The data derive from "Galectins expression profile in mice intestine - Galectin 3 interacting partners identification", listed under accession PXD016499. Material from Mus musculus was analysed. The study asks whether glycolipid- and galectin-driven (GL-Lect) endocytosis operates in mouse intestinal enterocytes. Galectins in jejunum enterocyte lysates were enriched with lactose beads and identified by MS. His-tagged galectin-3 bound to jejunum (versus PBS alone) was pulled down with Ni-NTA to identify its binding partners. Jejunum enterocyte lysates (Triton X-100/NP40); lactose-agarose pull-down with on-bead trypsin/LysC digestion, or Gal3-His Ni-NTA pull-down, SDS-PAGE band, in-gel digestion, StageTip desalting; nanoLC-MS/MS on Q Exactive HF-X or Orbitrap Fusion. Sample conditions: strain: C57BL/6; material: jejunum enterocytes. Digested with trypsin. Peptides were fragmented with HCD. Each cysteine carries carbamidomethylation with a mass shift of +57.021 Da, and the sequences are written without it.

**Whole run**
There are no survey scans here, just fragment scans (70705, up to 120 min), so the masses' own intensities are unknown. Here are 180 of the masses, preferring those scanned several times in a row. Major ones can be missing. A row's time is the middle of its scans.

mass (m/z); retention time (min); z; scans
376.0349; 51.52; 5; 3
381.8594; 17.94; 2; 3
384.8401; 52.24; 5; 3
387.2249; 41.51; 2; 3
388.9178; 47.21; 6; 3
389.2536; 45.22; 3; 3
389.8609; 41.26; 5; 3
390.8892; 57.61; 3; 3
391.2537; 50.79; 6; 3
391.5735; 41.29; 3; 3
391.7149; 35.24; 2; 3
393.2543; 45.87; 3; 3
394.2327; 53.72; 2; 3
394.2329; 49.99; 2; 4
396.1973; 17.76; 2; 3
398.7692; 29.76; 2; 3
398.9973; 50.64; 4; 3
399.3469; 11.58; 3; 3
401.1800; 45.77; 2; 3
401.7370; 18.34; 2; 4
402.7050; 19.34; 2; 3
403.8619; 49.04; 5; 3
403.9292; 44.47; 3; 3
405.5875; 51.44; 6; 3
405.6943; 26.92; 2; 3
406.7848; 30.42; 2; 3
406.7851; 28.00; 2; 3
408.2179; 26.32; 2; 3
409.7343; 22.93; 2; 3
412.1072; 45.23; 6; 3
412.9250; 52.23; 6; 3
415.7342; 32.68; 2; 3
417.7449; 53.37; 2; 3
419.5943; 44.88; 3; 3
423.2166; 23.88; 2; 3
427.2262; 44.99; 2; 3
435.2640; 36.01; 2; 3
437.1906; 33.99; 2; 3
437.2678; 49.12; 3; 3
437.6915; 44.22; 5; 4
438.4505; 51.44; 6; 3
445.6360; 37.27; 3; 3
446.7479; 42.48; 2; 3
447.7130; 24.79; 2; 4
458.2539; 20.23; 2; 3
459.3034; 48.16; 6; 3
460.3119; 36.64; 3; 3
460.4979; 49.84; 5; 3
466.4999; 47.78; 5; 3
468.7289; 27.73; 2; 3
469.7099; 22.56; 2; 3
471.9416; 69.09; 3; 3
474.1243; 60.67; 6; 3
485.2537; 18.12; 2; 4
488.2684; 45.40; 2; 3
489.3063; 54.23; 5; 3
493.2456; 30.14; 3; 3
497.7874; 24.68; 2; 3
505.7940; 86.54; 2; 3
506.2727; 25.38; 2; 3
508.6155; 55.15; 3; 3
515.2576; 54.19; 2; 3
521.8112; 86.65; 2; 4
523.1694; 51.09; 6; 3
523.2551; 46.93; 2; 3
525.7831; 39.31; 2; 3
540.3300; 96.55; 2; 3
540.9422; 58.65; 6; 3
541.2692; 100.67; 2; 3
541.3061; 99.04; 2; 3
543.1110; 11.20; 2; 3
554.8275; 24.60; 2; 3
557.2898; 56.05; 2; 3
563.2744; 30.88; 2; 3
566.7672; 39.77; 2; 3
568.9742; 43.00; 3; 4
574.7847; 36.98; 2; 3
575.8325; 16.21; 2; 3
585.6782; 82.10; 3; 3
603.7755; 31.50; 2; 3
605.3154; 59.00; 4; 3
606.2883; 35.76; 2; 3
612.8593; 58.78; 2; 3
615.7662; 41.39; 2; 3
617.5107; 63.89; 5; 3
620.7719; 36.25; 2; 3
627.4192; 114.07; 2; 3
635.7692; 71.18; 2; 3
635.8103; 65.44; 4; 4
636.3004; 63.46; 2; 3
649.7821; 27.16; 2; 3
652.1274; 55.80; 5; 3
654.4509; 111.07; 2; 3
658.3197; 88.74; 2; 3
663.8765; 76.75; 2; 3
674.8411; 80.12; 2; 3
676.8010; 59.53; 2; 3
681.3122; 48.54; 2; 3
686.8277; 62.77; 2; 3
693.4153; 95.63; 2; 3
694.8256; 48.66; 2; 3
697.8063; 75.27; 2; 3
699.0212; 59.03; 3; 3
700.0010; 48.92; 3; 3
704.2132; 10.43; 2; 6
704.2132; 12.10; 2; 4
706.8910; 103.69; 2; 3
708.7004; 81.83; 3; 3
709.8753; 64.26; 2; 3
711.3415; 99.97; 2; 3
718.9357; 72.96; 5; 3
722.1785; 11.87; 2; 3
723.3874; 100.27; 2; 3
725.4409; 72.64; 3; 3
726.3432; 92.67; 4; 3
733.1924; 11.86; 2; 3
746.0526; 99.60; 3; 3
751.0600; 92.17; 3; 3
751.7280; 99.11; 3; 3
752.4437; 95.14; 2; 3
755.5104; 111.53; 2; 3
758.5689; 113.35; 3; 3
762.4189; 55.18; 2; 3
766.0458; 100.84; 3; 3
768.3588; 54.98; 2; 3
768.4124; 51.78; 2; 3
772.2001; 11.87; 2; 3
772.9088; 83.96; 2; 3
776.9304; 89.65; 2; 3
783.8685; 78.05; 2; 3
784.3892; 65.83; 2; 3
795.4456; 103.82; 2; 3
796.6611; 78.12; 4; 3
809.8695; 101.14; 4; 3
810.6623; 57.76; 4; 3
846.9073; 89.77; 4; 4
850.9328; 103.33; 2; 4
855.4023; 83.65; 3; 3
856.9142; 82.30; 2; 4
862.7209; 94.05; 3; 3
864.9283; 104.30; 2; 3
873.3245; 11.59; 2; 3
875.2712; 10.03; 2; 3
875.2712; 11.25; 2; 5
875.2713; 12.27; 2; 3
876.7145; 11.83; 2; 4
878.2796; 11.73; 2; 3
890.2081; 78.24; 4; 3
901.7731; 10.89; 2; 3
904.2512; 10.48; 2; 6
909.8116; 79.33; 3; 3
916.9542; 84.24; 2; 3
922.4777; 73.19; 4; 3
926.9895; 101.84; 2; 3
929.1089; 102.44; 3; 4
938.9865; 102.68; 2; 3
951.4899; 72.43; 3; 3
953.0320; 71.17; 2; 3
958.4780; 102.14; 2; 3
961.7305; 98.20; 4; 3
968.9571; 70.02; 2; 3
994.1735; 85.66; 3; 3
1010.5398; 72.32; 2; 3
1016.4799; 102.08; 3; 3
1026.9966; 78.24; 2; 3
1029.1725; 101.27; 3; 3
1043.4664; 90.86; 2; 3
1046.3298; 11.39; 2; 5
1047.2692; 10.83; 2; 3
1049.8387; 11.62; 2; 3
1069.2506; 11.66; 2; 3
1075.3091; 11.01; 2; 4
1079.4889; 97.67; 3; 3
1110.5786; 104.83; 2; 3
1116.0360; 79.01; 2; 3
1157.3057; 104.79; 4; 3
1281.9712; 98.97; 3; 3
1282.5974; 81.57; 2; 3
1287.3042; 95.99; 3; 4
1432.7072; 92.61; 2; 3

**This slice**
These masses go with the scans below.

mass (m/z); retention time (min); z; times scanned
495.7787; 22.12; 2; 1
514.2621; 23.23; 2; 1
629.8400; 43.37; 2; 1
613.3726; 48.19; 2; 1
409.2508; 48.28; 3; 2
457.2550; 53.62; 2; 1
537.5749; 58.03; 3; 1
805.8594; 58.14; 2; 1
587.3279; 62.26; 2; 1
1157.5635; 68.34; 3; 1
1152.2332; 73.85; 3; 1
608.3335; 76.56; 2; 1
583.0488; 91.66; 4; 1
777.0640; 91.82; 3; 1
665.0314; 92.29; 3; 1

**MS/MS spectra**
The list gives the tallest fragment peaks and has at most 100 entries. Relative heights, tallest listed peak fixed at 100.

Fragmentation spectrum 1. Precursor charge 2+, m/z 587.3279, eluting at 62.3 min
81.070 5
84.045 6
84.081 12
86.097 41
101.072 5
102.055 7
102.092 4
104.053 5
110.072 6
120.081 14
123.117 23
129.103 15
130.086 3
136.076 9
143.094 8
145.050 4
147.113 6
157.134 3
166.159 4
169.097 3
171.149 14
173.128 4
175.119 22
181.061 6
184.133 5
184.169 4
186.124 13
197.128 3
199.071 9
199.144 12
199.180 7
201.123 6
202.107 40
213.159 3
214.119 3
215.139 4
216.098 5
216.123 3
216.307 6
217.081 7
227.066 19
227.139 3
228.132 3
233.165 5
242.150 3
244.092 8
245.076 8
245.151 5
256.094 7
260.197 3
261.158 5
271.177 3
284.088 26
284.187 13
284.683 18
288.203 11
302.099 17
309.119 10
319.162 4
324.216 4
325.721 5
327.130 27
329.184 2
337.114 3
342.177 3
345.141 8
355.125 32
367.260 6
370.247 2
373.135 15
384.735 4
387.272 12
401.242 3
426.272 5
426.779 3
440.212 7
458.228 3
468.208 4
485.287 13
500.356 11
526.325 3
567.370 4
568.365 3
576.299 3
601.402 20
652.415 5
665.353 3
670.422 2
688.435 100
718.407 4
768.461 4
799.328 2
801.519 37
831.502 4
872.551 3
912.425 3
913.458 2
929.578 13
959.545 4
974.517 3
Peaks accounted for: 175.119 is y1 +R; 288.203 is y2 +L; 387.272 is y3 +V; 500.356 is y4 +I; 601.402 is y5 +T; 688.435 is y6 +S; 801.519 is y7 +I; 872.551 is y8 +A; 929.578 is y9 +G; 245.076 is b2 +ED; 302.099 is b3 +G; 373.135 is b4 +A; 271.177 is y2-NH3; 370.247 is y3-NH3; 670.422 is y6-H2O; 227.066 is b2-H2O; 284.088 is b3-H2O; 355.125 is b4-H2O; 468.208 is b5-H2O; 102.055 is a1; 217.081 is a2; 345.141 is a4; 173.128 is int(IS-CO); 197.128 is int(TI-H2O); 201.123 is int(IS); 213.159 is int(IV); 215.139 is int(TI); 242.150 is int(GAI); 244.092 is int(DGA); 329.184 is int(GAIS); 401.242 is int(STIV); 84.045 is imm(E-H2O); 86.097 is imm(L/I)
Peptide matches:
- EDGAISTIVLR - firm

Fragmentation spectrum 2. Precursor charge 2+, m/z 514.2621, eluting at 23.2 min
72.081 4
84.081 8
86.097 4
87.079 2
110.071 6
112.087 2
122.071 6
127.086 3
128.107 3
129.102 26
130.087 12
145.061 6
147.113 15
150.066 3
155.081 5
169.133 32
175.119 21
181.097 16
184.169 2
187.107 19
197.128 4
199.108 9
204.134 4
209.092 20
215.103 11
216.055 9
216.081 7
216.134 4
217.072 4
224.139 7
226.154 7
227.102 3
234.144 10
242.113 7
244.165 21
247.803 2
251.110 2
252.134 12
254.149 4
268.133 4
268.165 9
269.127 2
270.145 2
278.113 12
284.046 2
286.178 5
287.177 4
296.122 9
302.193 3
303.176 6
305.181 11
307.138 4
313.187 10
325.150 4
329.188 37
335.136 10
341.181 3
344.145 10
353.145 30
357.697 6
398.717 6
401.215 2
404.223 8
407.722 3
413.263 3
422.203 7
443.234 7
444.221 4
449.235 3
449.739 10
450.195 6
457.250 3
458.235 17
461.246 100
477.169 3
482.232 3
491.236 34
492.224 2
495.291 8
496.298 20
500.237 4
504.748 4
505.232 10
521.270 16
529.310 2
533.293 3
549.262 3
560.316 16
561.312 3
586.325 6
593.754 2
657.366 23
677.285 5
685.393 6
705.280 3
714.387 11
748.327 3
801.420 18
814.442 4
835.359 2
Peaks accounted for: 175.119 is y1 +R; 303.176 is y2 +Q; 404.223 is y3 +T; 461.246 is y4 +G; 560.316 is y5 +V; 657.366 is y6 +P; 329.188 is y6^2+; 714.387 is y7 +G; 357.697 is y7^2+; 801.420 is y8 +S; 401.215 is y8^2+; 449.739 is y9^2+ +P; 227.102 is b2 +EP; 443.234 is y4-H2O; 444.221 is y4-NH3; 209.092 is b2-H2O; 296.122 is b3-H2O; 353.145 is b4-H2O; 450.195 is b5-H2O; 549.262 is b6-H2O; 199.108 is a2; 242.113 is int(PSG); 254.149 is int(GPV); 341.181 is int(SGPV); 72.081 is imm(V); 112.087 is imm(R-NH3)
Peptide matches:
- EPSGPVGTQR - firm

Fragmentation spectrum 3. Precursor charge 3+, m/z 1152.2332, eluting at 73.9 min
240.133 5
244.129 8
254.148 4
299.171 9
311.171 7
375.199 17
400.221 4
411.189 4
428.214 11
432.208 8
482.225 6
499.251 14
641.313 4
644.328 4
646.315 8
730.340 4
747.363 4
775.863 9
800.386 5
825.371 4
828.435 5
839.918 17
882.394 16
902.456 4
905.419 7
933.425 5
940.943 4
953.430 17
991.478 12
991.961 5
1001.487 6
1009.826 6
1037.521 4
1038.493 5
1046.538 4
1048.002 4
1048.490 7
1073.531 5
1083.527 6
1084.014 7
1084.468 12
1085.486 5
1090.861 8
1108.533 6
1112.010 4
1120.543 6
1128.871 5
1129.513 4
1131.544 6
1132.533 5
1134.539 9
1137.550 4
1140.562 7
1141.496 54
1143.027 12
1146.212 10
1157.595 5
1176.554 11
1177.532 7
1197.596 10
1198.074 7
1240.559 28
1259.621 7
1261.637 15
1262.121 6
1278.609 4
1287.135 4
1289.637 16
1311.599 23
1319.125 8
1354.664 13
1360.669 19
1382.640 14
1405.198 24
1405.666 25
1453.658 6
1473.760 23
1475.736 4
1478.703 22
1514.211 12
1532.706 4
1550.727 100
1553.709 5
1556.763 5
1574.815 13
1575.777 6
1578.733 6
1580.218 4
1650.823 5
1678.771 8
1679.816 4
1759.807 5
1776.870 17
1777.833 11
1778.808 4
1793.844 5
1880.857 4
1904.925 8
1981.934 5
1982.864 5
Peaks accounted for: 375.199 is y3 +AER; 825.371 is y7; 882.394 is y8 +G; 953.430 is y9 +A; 1084.468 is y10 +M; 1141.496 is y11 +G; 1240.559 is y12 +V; 1311.599 is y13 +A; 1382.640 is y14 +A; 1453.658 is y15 +A; 1550.727 is y16 +P; 775.863 is y16^2+; 839.918 is y17^2+ +K; 1793.844 is y18 +D; 1880.857 is y19 +S; 940.943 is y19^2+; 1981.934 is y20 +T; 991.478 is y20^2+; 1048.002 is y21^2+ +I; 1083.527 is y22^2+ +A; 1197.596 is y24^2+ +DI; 1261.637 is y25^2+ +K; 1319.125 is y26^2+ +D; 1354.664 is y27^2+ +A; 1405.198 is y28^2+ +T; 1478.703 is y29^2+ +F; 1514.211 is y30^2+ +A; 1578.733 is y31^2+ +E; 299.171 is b3 +ANL; 428.214 is b4 +E; 499.251 is b5 +A; 646.315 is b6 +F; 747.363 is b7 +T; 933.425 is b9 +AD; 1176.554 is b11 +KD; 1289.637 is b12 +I; 1360.669 is b13 +A; 1473.760 is b14 +I; 1574.815 is b15 +T; 1776.870 is b17 +SD; 1904.925 is b18 +K; 1157.595 is b23^2+; 1287.135 is b26^2+ +GMA; 1532.706 is y16-H2O; 1131.544 is y23-NH3^2+; 411.189 is b4-NH3; 482.225 is b5-NH3; 730.340 is b7-NH3; 800.386 is b8-H2O; 1759.807 is b17-NH3; 400.221 is a4; 1146.212 is parent-H2O^3+; 240.133 is int(PAA); 244.129 is int(DK); 311.171 is int(PAAA); 432.208 is int(TSDK)
Peptide matches:
- ANLEAFTADKDIAITSDKPAAAVGMAGSFTDAER - firm

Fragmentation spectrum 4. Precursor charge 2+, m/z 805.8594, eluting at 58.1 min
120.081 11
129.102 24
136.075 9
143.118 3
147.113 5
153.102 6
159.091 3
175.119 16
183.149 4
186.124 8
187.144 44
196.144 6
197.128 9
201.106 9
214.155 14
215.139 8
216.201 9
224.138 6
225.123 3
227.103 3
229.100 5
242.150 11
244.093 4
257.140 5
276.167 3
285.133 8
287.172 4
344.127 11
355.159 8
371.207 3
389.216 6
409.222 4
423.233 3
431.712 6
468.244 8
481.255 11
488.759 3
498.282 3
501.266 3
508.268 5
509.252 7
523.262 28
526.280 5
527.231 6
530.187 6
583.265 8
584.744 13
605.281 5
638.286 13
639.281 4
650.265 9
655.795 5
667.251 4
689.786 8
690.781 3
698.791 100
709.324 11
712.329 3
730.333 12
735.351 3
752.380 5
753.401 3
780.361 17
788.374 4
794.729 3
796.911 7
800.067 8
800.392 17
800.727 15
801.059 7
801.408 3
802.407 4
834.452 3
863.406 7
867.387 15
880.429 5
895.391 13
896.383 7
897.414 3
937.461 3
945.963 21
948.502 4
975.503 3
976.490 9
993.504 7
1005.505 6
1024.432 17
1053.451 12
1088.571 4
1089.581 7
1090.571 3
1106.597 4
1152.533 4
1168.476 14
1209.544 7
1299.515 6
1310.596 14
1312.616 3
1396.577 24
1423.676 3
Peaks accounted for: 175.119 is y1 +R; 276.167 is y2 +T; 423.233 is y3 +F; 583.265 is y4 +C; 730.333 is y5 +F; 867.387 is y6 +H; 1053.451 is y8 +GE; 527.231 is y8^2+; 1168.476 is y9 +D; 584.744 is y9^2+; 1299.515 is y10 +M; 650.265 is y10^2+; 1396.577 is y11 +P; 698.791 is y11^2+; 215.139 is b2 +TI; 712.329 is y5-H2O; 689.786 is y11-H2O^2+; 197.128 is b2-H2O; 187.144 is a2; 344.127 is int(PMD); 530.187 is int(PMDGE); 667.251 is int(PMDGEH); 120.081 is imm(F)
Peptide matches:
- TIPMDGEHFCFTR - firm

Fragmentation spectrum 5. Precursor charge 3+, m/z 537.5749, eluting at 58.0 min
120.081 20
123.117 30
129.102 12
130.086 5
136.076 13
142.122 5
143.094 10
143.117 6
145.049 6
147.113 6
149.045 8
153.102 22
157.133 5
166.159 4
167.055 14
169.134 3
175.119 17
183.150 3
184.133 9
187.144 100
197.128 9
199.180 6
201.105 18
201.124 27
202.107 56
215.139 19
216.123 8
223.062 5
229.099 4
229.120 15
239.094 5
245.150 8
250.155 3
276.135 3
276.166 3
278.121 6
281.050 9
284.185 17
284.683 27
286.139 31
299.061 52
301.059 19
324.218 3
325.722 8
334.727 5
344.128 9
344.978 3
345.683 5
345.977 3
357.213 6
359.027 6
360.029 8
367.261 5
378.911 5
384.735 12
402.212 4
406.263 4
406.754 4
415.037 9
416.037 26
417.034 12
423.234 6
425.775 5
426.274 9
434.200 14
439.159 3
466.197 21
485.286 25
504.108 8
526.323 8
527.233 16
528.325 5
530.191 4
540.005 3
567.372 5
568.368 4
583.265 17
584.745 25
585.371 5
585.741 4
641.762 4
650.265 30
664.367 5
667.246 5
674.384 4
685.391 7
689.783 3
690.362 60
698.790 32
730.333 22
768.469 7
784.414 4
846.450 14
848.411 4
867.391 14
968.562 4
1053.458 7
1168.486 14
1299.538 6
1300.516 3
The same neutral mass as scan 4, in a different charge state and at about the same time. Recurring here: that scan's y5, y6, y8, y8^2+, y9, y9^2+, y10^2+ and y11^2+.
Peaks accounted for: 175.119 is y1 +R; 276.166 is y2 +T; 423.234 is y3 +F; 583.265 is y4 +C; 730.333 is y5 +F; 867.391 is y6 +H; 434.200 is y6^2+; 1053.458 is y8 +GE; 527.233 is y8^2+; 1168.486 is y9 +D; 584.745 is y9^2+; 650.265 is y10^2+ +M; 698.790 is y11^2+ +P; 466.197 is y11^3+; 215.139 is b2 +TI; 689.783 is y11-H2O^2+; 197.128 is b2-H2O; 585.741 is b10-H2O^2+; 187.144 is a2; 344.128 is int(PMD); 439.159 is int(DGEH); 530.191 is int(PMDGE); 667.246 is int(PMDGEH); 120.081 is imm(F)
Peptide matches:
- TIPMDGEHFCFTR - firm

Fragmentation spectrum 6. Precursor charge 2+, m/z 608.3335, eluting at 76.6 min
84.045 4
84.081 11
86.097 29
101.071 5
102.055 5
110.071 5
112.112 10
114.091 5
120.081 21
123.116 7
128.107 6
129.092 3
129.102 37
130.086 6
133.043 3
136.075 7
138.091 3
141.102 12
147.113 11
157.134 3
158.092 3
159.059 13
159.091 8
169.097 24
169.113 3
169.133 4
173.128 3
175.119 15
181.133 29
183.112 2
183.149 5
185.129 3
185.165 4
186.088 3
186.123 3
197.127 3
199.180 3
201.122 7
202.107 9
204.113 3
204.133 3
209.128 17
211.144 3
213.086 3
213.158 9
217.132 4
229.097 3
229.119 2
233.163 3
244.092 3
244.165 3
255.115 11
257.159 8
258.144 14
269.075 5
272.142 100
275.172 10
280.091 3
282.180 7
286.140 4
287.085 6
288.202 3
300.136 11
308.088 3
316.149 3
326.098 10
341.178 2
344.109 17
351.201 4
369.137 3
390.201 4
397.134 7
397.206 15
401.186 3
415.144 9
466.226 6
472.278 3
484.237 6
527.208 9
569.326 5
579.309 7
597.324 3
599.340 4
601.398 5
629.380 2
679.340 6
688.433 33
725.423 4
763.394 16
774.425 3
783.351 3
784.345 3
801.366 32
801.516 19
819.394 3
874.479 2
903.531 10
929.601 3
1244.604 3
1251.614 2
Relative to scan 1, this peptide measures about 42.01 Da heavier. Recurring here: that scan's y1, y2, y5, y6 and y7. Moved by the same mass: that scan's b2 to 287.085, b3 to 344.109, b4 to 415.144.
Peaks accounted for: 175.119 is y1 +R; 288.202 is y2 +L; 601.398 is y5 +TIV; 688.433 is y6 +S; 801.516 is y7 +I; 287.085 is b2 +[Acetyl]-ED; 344.109 is b3 +G; 415.144 is b4 +A; 158.092 is y1-NH3; 269.075 is b2-H2O; 326.098 is b3-H2O; 397.134 is b4-H2O; 84.045 is imm(E-H2O); 86.097 is imm(L/I); 102.055 is imm(E)
Peptide matches:
- [Acetyl]-EDGAISTIVLR - fair

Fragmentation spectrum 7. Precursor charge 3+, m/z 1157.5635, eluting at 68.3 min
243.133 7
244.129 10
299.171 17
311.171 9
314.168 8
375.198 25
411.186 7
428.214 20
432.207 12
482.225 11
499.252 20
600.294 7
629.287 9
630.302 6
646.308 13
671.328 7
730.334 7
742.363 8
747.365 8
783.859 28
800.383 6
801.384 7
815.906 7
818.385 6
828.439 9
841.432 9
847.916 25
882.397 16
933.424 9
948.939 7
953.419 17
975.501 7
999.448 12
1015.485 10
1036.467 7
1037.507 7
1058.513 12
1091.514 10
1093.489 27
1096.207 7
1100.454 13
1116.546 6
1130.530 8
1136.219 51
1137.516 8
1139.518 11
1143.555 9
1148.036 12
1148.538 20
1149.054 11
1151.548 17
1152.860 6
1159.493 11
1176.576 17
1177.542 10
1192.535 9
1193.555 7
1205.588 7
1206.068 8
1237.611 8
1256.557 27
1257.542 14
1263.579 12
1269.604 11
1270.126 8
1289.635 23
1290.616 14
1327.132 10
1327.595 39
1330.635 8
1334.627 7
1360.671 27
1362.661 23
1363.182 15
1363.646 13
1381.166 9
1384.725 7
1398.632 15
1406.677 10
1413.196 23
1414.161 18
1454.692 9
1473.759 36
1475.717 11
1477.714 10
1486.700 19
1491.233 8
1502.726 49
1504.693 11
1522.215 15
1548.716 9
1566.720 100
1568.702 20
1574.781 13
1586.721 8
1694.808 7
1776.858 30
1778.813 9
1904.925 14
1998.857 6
Relative to scan 3, this peptide measures about 15.99 Da heavier. Shared peaks include scan 3's b13, b14, b15, b17, b18, y3, y8 and y9. Shifted by that mass: scan 3's y10 to 1100.454, y12 to 1256.557, y13 to 1327.595, y14 to 1398.632, y16 to 1566.720.
Peaks accounted for: 375.198 is y3 +AER; 882.397 is y8; 953.419 is y9 +A; 1100.454 is y10 +M[Oxidation]; 1256.557 is y12 +VG; 1327.595 is y13 +A; 1398.632 is y14 +A; 1566.720 is y16 +PA; 783.859 is y16^2+; 1694.808 is y17 +K; 847.916 is y17^2+; 948.939 is y19^2+ +SD; 999.448 is y20^2+ +T; 1091.514 is y22^2+ +AI; 1205.588 is y24^2+ +DI; 1269.604 is y25^2+ +K; 1327.132 is y26^2+ +D; 1362.661 is y27^2+ +A; 1413.196 is y28^2+ +T; 1486.700 is y29^2+ +F; 1522.215 is y30^2+ +A; 299.171 is b3 +ANL; 428.214 is b4 +E; 499.252 is b5 +A; 646.308 is b6 +F; 747.365 is b7 +T; 933.424 is b9 +AD; 1176.576 is b11 +KD; 1289.635 is b12 +I; 1360.671 is b13 +A; 1473.759 is b14 +I; 1574.781 is b15 +T; 1776.858 is b17 +SD; 1904.925 is b18 +K; 1491.233 is b30^2+; 1548.716 is b31^2+ +D; 1036.467 is y10-CH4SO; 1093.489 is y11-CH4SO; 1334.627 is y14-CH4SO; 1502.726 is y16-CH4SO; 815.906 is y17-CH4SO^2+; 1477.714 is y29-H2O^2+; 411.186 is b4-NH3; 482.225 is b5-NH3; 629.287 is b6-NH3; 730.334 is b7-NH3; 800.383 is b8-H2O; 801.384 is b8-NH3; 1151.548 is parent-H2O^3+; 243.133 is int(LE); 244.129 is int(DK); 311.171 is int(PAAA); 314.168 is int(LEA); 432.207 is int(TSDK)
Peptide matches:
- ANLEAFTADKDIAITSDKPAAAVGM[Oxidation]AGSFTDAER - firm

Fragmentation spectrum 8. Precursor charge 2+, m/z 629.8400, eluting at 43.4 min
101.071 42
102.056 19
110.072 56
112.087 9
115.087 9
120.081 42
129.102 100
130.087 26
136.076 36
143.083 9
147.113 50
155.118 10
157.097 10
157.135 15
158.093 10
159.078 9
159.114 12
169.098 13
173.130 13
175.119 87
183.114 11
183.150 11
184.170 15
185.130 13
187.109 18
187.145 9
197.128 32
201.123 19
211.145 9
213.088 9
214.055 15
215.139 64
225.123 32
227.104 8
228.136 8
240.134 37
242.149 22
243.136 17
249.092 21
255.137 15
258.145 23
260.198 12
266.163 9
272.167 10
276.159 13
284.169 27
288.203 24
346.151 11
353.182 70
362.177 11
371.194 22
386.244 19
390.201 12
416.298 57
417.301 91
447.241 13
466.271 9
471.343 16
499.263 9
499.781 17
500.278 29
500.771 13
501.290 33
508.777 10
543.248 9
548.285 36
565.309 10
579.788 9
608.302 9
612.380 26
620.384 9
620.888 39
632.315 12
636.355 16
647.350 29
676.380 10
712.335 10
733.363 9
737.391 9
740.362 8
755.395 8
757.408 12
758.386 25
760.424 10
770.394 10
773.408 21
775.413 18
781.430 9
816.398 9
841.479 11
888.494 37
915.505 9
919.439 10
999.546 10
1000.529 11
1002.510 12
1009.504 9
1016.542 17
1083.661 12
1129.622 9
Peaks accounted for: 147.113 is y1 +K; 284.169 is y2 +H; 447.241 is y3 +Y; 548.285 is y4 +T; 647.350 is y5 +V; 775.413 is y6 +Q; 888.494 is y7 +L; 1016.542 is y8 +Q; 508.777 is y8^2+; 1129.622 is y9 +L; 243.136 is b2 +EL; 371.194 is b3 +Q; 129.102 is y1-H2O; 130.087 is y1-NH3; 266.163 is y2-H2O; 757.408 is y6-H2O; 758.386 is y6-NH3; 999.546 is y8-NH3; 499.781 is y8-H2O^2+; 225.123 is b2-H2O; 353.182 is b3-H2O; 466.271 is b4-H2O; 102.056 is a1; 215.139 is a2; 101.071 is imm(Q); 110.072 is imm(H); 136.076 is imm(Y)
Peptide matches:
- ELQLQVTYHK - good

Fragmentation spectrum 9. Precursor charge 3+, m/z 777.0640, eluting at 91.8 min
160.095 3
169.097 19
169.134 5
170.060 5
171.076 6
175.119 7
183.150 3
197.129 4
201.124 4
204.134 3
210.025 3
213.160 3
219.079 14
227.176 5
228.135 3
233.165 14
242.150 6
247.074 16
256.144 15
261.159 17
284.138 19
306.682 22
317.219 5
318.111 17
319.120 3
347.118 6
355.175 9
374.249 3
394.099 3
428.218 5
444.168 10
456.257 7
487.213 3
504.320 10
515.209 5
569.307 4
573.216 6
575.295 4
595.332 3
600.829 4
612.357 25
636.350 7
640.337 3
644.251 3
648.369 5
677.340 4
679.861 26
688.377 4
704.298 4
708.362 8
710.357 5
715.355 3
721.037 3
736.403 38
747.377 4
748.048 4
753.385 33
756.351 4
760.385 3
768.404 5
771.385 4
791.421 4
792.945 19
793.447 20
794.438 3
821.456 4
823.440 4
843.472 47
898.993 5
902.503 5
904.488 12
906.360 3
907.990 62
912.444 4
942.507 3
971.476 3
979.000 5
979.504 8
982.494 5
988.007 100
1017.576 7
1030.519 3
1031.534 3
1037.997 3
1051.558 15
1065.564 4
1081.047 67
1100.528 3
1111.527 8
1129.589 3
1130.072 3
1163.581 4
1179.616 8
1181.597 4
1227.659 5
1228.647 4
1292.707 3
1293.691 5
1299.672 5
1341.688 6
Peaks accounted for: 175.119 is y1 +R; 456.257 is y4 +PSP; 612.357 is y5 +R; 306.682 is y5^2+; 600.829 is y10^2+; 636.350 is y11^2+ +A; 679.861 is y12^2+ +S; 736.403 is y13^2+ +I; 792.945 is y14^2+ +I; 843.472 is y15^2+ +T; 907.990 is y16^2+ +E; 988.007 is y17^2+ +C; 1081.047 is y18^2+ +W; 721.037 is y18^3+; 753.385 is y19^3+ +P; 169.097 is b2 +AP; 355.175 is b3 +W; 515.209 is b4 +C; 644.251 is b5 +E; 971.476 is b8 +TII; 595.332 is y5-NH3; 710.357 is y6-NH3; 823.440 is y7-NH3; 1341.688 is y12-NH3; 898.993 is y16-H2O^2+; 979.000 is y17-H2O^2+; 979.504 is y17-NH3^2+; 1111.527 is b10-H2O; 487.213 is a4; 771.385 is parent-NH3^3+; 201.124 is int(IS); 213.160 is int(VL); 227.176 is int(II); 256.144 is int(PW-CO); 284.138 is int(PW); 319.120 is int(WC-CO); 347.118 is int(WC); 444.168 is int(PWC); 573.216 is int(PWCE); 793.447 is y14^2+ iso1
Peptide matches:
- APWCETIISAFNVLDRPSPR - firm

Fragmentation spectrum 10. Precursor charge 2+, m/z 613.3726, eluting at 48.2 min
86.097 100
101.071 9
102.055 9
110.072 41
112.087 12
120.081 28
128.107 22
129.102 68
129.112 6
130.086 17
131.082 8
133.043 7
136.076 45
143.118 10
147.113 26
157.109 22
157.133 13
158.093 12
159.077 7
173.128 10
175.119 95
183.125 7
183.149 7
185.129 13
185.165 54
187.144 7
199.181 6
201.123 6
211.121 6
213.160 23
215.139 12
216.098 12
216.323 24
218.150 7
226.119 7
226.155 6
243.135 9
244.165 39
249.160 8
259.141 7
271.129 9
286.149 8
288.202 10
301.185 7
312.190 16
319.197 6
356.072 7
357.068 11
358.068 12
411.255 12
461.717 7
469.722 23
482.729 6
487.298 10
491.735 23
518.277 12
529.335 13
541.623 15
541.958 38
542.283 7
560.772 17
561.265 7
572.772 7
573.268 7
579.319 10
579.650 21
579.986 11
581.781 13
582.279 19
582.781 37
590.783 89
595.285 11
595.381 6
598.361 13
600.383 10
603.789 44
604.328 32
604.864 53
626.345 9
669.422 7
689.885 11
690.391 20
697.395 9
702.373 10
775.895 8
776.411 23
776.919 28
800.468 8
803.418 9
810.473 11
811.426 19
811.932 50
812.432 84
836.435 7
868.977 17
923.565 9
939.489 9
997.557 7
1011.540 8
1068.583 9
Peaks accounted for: 175.119 is y1 +R; 529.335 is y4 +LLQ; 286.149 is b2 +RE; 697.395 is b6; 810.473 is b7 +L; 923.565 is b8 +L; 157.109 is y1-H2O; 158.093 is y1-NH3; 129.112 is a1; 604.864 is parent-NH3^2+; 86.097 is imm(L/I); 101.071 is imm(Q); 102.055 is imm(E); 112.087 is imm(R-NH3)
Peptide matches:
- RELAQVLLQR - good

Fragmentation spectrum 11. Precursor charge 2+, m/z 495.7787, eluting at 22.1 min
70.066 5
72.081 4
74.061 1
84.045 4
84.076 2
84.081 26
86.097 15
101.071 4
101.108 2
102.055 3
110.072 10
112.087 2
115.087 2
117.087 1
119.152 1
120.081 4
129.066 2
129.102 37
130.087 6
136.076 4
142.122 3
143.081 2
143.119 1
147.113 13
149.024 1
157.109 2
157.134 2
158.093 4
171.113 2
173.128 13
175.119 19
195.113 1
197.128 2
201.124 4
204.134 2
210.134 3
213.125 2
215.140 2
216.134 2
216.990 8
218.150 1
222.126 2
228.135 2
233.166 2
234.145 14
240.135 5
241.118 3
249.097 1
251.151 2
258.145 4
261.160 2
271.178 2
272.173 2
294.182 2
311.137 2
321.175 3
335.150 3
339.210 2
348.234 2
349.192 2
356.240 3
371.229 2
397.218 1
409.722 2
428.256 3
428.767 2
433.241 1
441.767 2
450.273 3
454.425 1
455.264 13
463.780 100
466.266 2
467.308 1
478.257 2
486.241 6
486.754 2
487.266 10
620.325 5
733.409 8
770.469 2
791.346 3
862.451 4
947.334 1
Peaks accounted for: 147.113 is y1 +K; 234.145 is y2 +S; 321.175 is y3 +S; 620.325 is y6 +GLE; 733.409 is y7 +L; 862.451 is y8 +E; 258.145 is b2 +KE; 371.229 is b3 +L; 129.102 is y1-H2O; 130.087 is y1-NH3; 216.134 is y2-H2O; 240.135 is b2-H2O; 241.118 is b2-NH3; 101.108 is a1; 487.266 is parent-NH3^2+; 84.045 is imm(E-H2O); 84.081 is imm(K-NH3); 86.097 is imm(L/I); 102.055 is imm(E)
Peptide matches:
- KELGLESSK - firm

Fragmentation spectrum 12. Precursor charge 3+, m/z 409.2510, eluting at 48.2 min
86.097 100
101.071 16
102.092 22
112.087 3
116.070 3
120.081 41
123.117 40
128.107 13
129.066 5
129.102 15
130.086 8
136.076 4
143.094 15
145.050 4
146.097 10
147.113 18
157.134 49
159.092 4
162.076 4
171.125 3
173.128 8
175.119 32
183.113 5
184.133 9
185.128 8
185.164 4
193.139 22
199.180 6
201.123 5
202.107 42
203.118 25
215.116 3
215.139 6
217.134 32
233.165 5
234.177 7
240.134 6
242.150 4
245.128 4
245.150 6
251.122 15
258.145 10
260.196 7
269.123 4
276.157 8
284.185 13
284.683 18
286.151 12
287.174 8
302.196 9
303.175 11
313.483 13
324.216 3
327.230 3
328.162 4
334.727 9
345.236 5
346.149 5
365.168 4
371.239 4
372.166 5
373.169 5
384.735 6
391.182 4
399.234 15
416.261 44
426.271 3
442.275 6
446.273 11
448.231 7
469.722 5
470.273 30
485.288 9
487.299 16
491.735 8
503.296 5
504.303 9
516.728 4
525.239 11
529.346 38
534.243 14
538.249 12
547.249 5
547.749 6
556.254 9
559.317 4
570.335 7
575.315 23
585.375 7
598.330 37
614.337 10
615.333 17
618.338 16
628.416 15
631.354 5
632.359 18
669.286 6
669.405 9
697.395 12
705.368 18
Same neutral mass as scan 10, at another charge and at about the same time. Recurring here: scan 10's b2, b6, y1 and y4.
Peaks accounted for: 175.119 is y1 +R; 303.175 is y2 +Q; 416.261 is y3 +L; 529.346 is y4 +L; 628.416 is y5 +V; 286.151 is b2 +RE; 399.234 is b3 +L; 470.273 is b4 +A; 598.330 is b5 +Q; 697.395 is b6 +V; 269.123 is b2-NH3; 371.239 is a3; 442.275 is a4; 570.335 is a5; 669.405 is a6; 86.097 is imm(L/I); 101.071 is imm(Q); 112.087 is imm(R-NH3)
Peptide matches:
- RELAQVLLQR - firm

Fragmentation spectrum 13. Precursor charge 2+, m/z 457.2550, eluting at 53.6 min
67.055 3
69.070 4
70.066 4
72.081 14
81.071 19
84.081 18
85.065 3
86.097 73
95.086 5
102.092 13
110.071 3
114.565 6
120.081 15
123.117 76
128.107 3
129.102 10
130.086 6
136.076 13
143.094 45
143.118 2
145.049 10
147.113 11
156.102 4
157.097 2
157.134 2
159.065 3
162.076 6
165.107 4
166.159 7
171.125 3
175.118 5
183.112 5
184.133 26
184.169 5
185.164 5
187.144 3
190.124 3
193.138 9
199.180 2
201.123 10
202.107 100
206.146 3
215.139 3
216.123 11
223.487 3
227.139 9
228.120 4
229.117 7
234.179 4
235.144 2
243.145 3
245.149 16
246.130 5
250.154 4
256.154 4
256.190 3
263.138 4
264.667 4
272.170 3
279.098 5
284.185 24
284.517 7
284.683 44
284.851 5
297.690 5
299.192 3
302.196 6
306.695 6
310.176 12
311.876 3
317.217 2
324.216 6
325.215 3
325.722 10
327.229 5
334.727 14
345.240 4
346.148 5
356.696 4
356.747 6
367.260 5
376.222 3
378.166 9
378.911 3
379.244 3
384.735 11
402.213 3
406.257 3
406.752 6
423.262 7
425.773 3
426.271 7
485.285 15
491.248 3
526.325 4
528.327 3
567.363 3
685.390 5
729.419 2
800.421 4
Peaks accounted for: 147.113 is y1 +K; 310.176 is y2 +Y; 423.262 is y3 +L; 685.390 is y5 +YV; 800.421 is y6 +D; 229.117 is b2 +ID; 491.248 is b4 +YV; 129.102 is y1-H2O; 130.086 is y1-NH3; 201.123 is a2; 72.081 is imm(V); 84.081 is imm(K-NH3); 86.097 is imm(L/I); 136.076 is imm(Y)
Peptide matches:
- IDYVLYK - firm

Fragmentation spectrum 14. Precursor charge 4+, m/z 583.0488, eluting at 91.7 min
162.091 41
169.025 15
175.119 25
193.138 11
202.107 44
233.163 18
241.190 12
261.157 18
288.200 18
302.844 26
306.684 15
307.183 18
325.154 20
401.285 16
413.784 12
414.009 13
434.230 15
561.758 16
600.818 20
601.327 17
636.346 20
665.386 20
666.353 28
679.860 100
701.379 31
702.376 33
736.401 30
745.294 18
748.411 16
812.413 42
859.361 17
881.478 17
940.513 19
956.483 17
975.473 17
Same neutral mass as scan 9, at another charge and at about the same time. Recurring here: that scan's y1, y5^2+, y10^2+, y11^2+, y12^2+ and y13^2+.
Peaks accounted for: 175.119 is y1 +R; 306.684 is y5^2+; 600.818 is y10^2+; 636.346 is y11^2+ +A; 679.860 is y12^2+ +S; 736.401 is y13^2+ +I; 745.294 is b6
Peptide matches:
- APWCETIISAFNVLDRPSPR - good

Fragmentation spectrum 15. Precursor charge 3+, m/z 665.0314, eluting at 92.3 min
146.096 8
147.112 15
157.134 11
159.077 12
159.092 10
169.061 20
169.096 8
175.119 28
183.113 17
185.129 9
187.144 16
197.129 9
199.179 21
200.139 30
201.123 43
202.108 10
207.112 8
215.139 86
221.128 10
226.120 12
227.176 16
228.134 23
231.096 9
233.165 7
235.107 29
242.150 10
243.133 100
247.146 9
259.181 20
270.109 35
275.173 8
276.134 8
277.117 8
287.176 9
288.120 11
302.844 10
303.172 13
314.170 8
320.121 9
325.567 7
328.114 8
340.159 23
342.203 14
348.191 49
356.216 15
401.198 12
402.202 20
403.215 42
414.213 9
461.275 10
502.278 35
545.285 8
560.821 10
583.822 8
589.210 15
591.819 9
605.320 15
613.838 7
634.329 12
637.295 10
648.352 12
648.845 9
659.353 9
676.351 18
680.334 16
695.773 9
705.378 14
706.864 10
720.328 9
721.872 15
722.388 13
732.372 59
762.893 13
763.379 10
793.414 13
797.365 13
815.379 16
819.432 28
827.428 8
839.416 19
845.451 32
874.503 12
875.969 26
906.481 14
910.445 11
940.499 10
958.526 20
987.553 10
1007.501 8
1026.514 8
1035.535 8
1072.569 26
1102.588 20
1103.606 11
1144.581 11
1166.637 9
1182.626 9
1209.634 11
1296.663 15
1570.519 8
Peaks accounted for: 175.119 is y1 +R; 403.215 is y3 +PM; 202.108 is y3^2+; 502.278 is y4 +V; 732.372 is y6 +TE; 845.451 is y7 +L; 958.526 is y8 +L; 1072.569 is y9 +N; 1209.634 is y10 +H; 605.320 is y10^2+; 1296.663 is y11 +S; 648.845 is y11^2+; 705.378 is y12^2+ +I; 762.893 is y13^2+ +D; 819.432 is y14^2+ +L; 875.969 is y15^2+ +I; 940.499 is y16^2+ +E; 243.133 is b2 +LE; 356.216 is b3 +I; 1035.535 is b9; 827.428 is y7-H2O; 215.139 is a2; 659.353 is parent-NH3^3+; 342.203 is int(ILD)
Peptide matches:
- LEILDISHNLLTEVPMR - firm

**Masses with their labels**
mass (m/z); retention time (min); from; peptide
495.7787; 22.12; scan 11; KELGLESSK
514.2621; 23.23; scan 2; EPSGPVGTQR
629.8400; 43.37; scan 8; ELQLQVTYHK
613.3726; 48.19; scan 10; RELAQVLLQR
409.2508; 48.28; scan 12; RELAQVLLQR
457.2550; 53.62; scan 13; IDYVLYK
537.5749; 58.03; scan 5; TIPMDGEHFCFTR
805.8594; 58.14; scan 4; TIPMDGEHFCFTR
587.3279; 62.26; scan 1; EDGAISTIVLR
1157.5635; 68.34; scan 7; ANLEAFTADKDIAITSDKPAAAVGM[Oxidation]AGSFTDAER
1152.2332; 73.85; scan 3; ANLEAFTADKDIAITSDKPAAAVGMAGSFTDAER
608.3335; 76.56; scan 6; [Acetyl]-EDGAISTIVLR (uncertain)
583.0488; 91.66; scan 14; APWCETIISAFNVLDRPSPR
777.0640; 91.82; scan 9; APWCETIISAFNVLDRPSPR
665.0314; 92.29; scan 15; LEILDISHNLLTEVPMR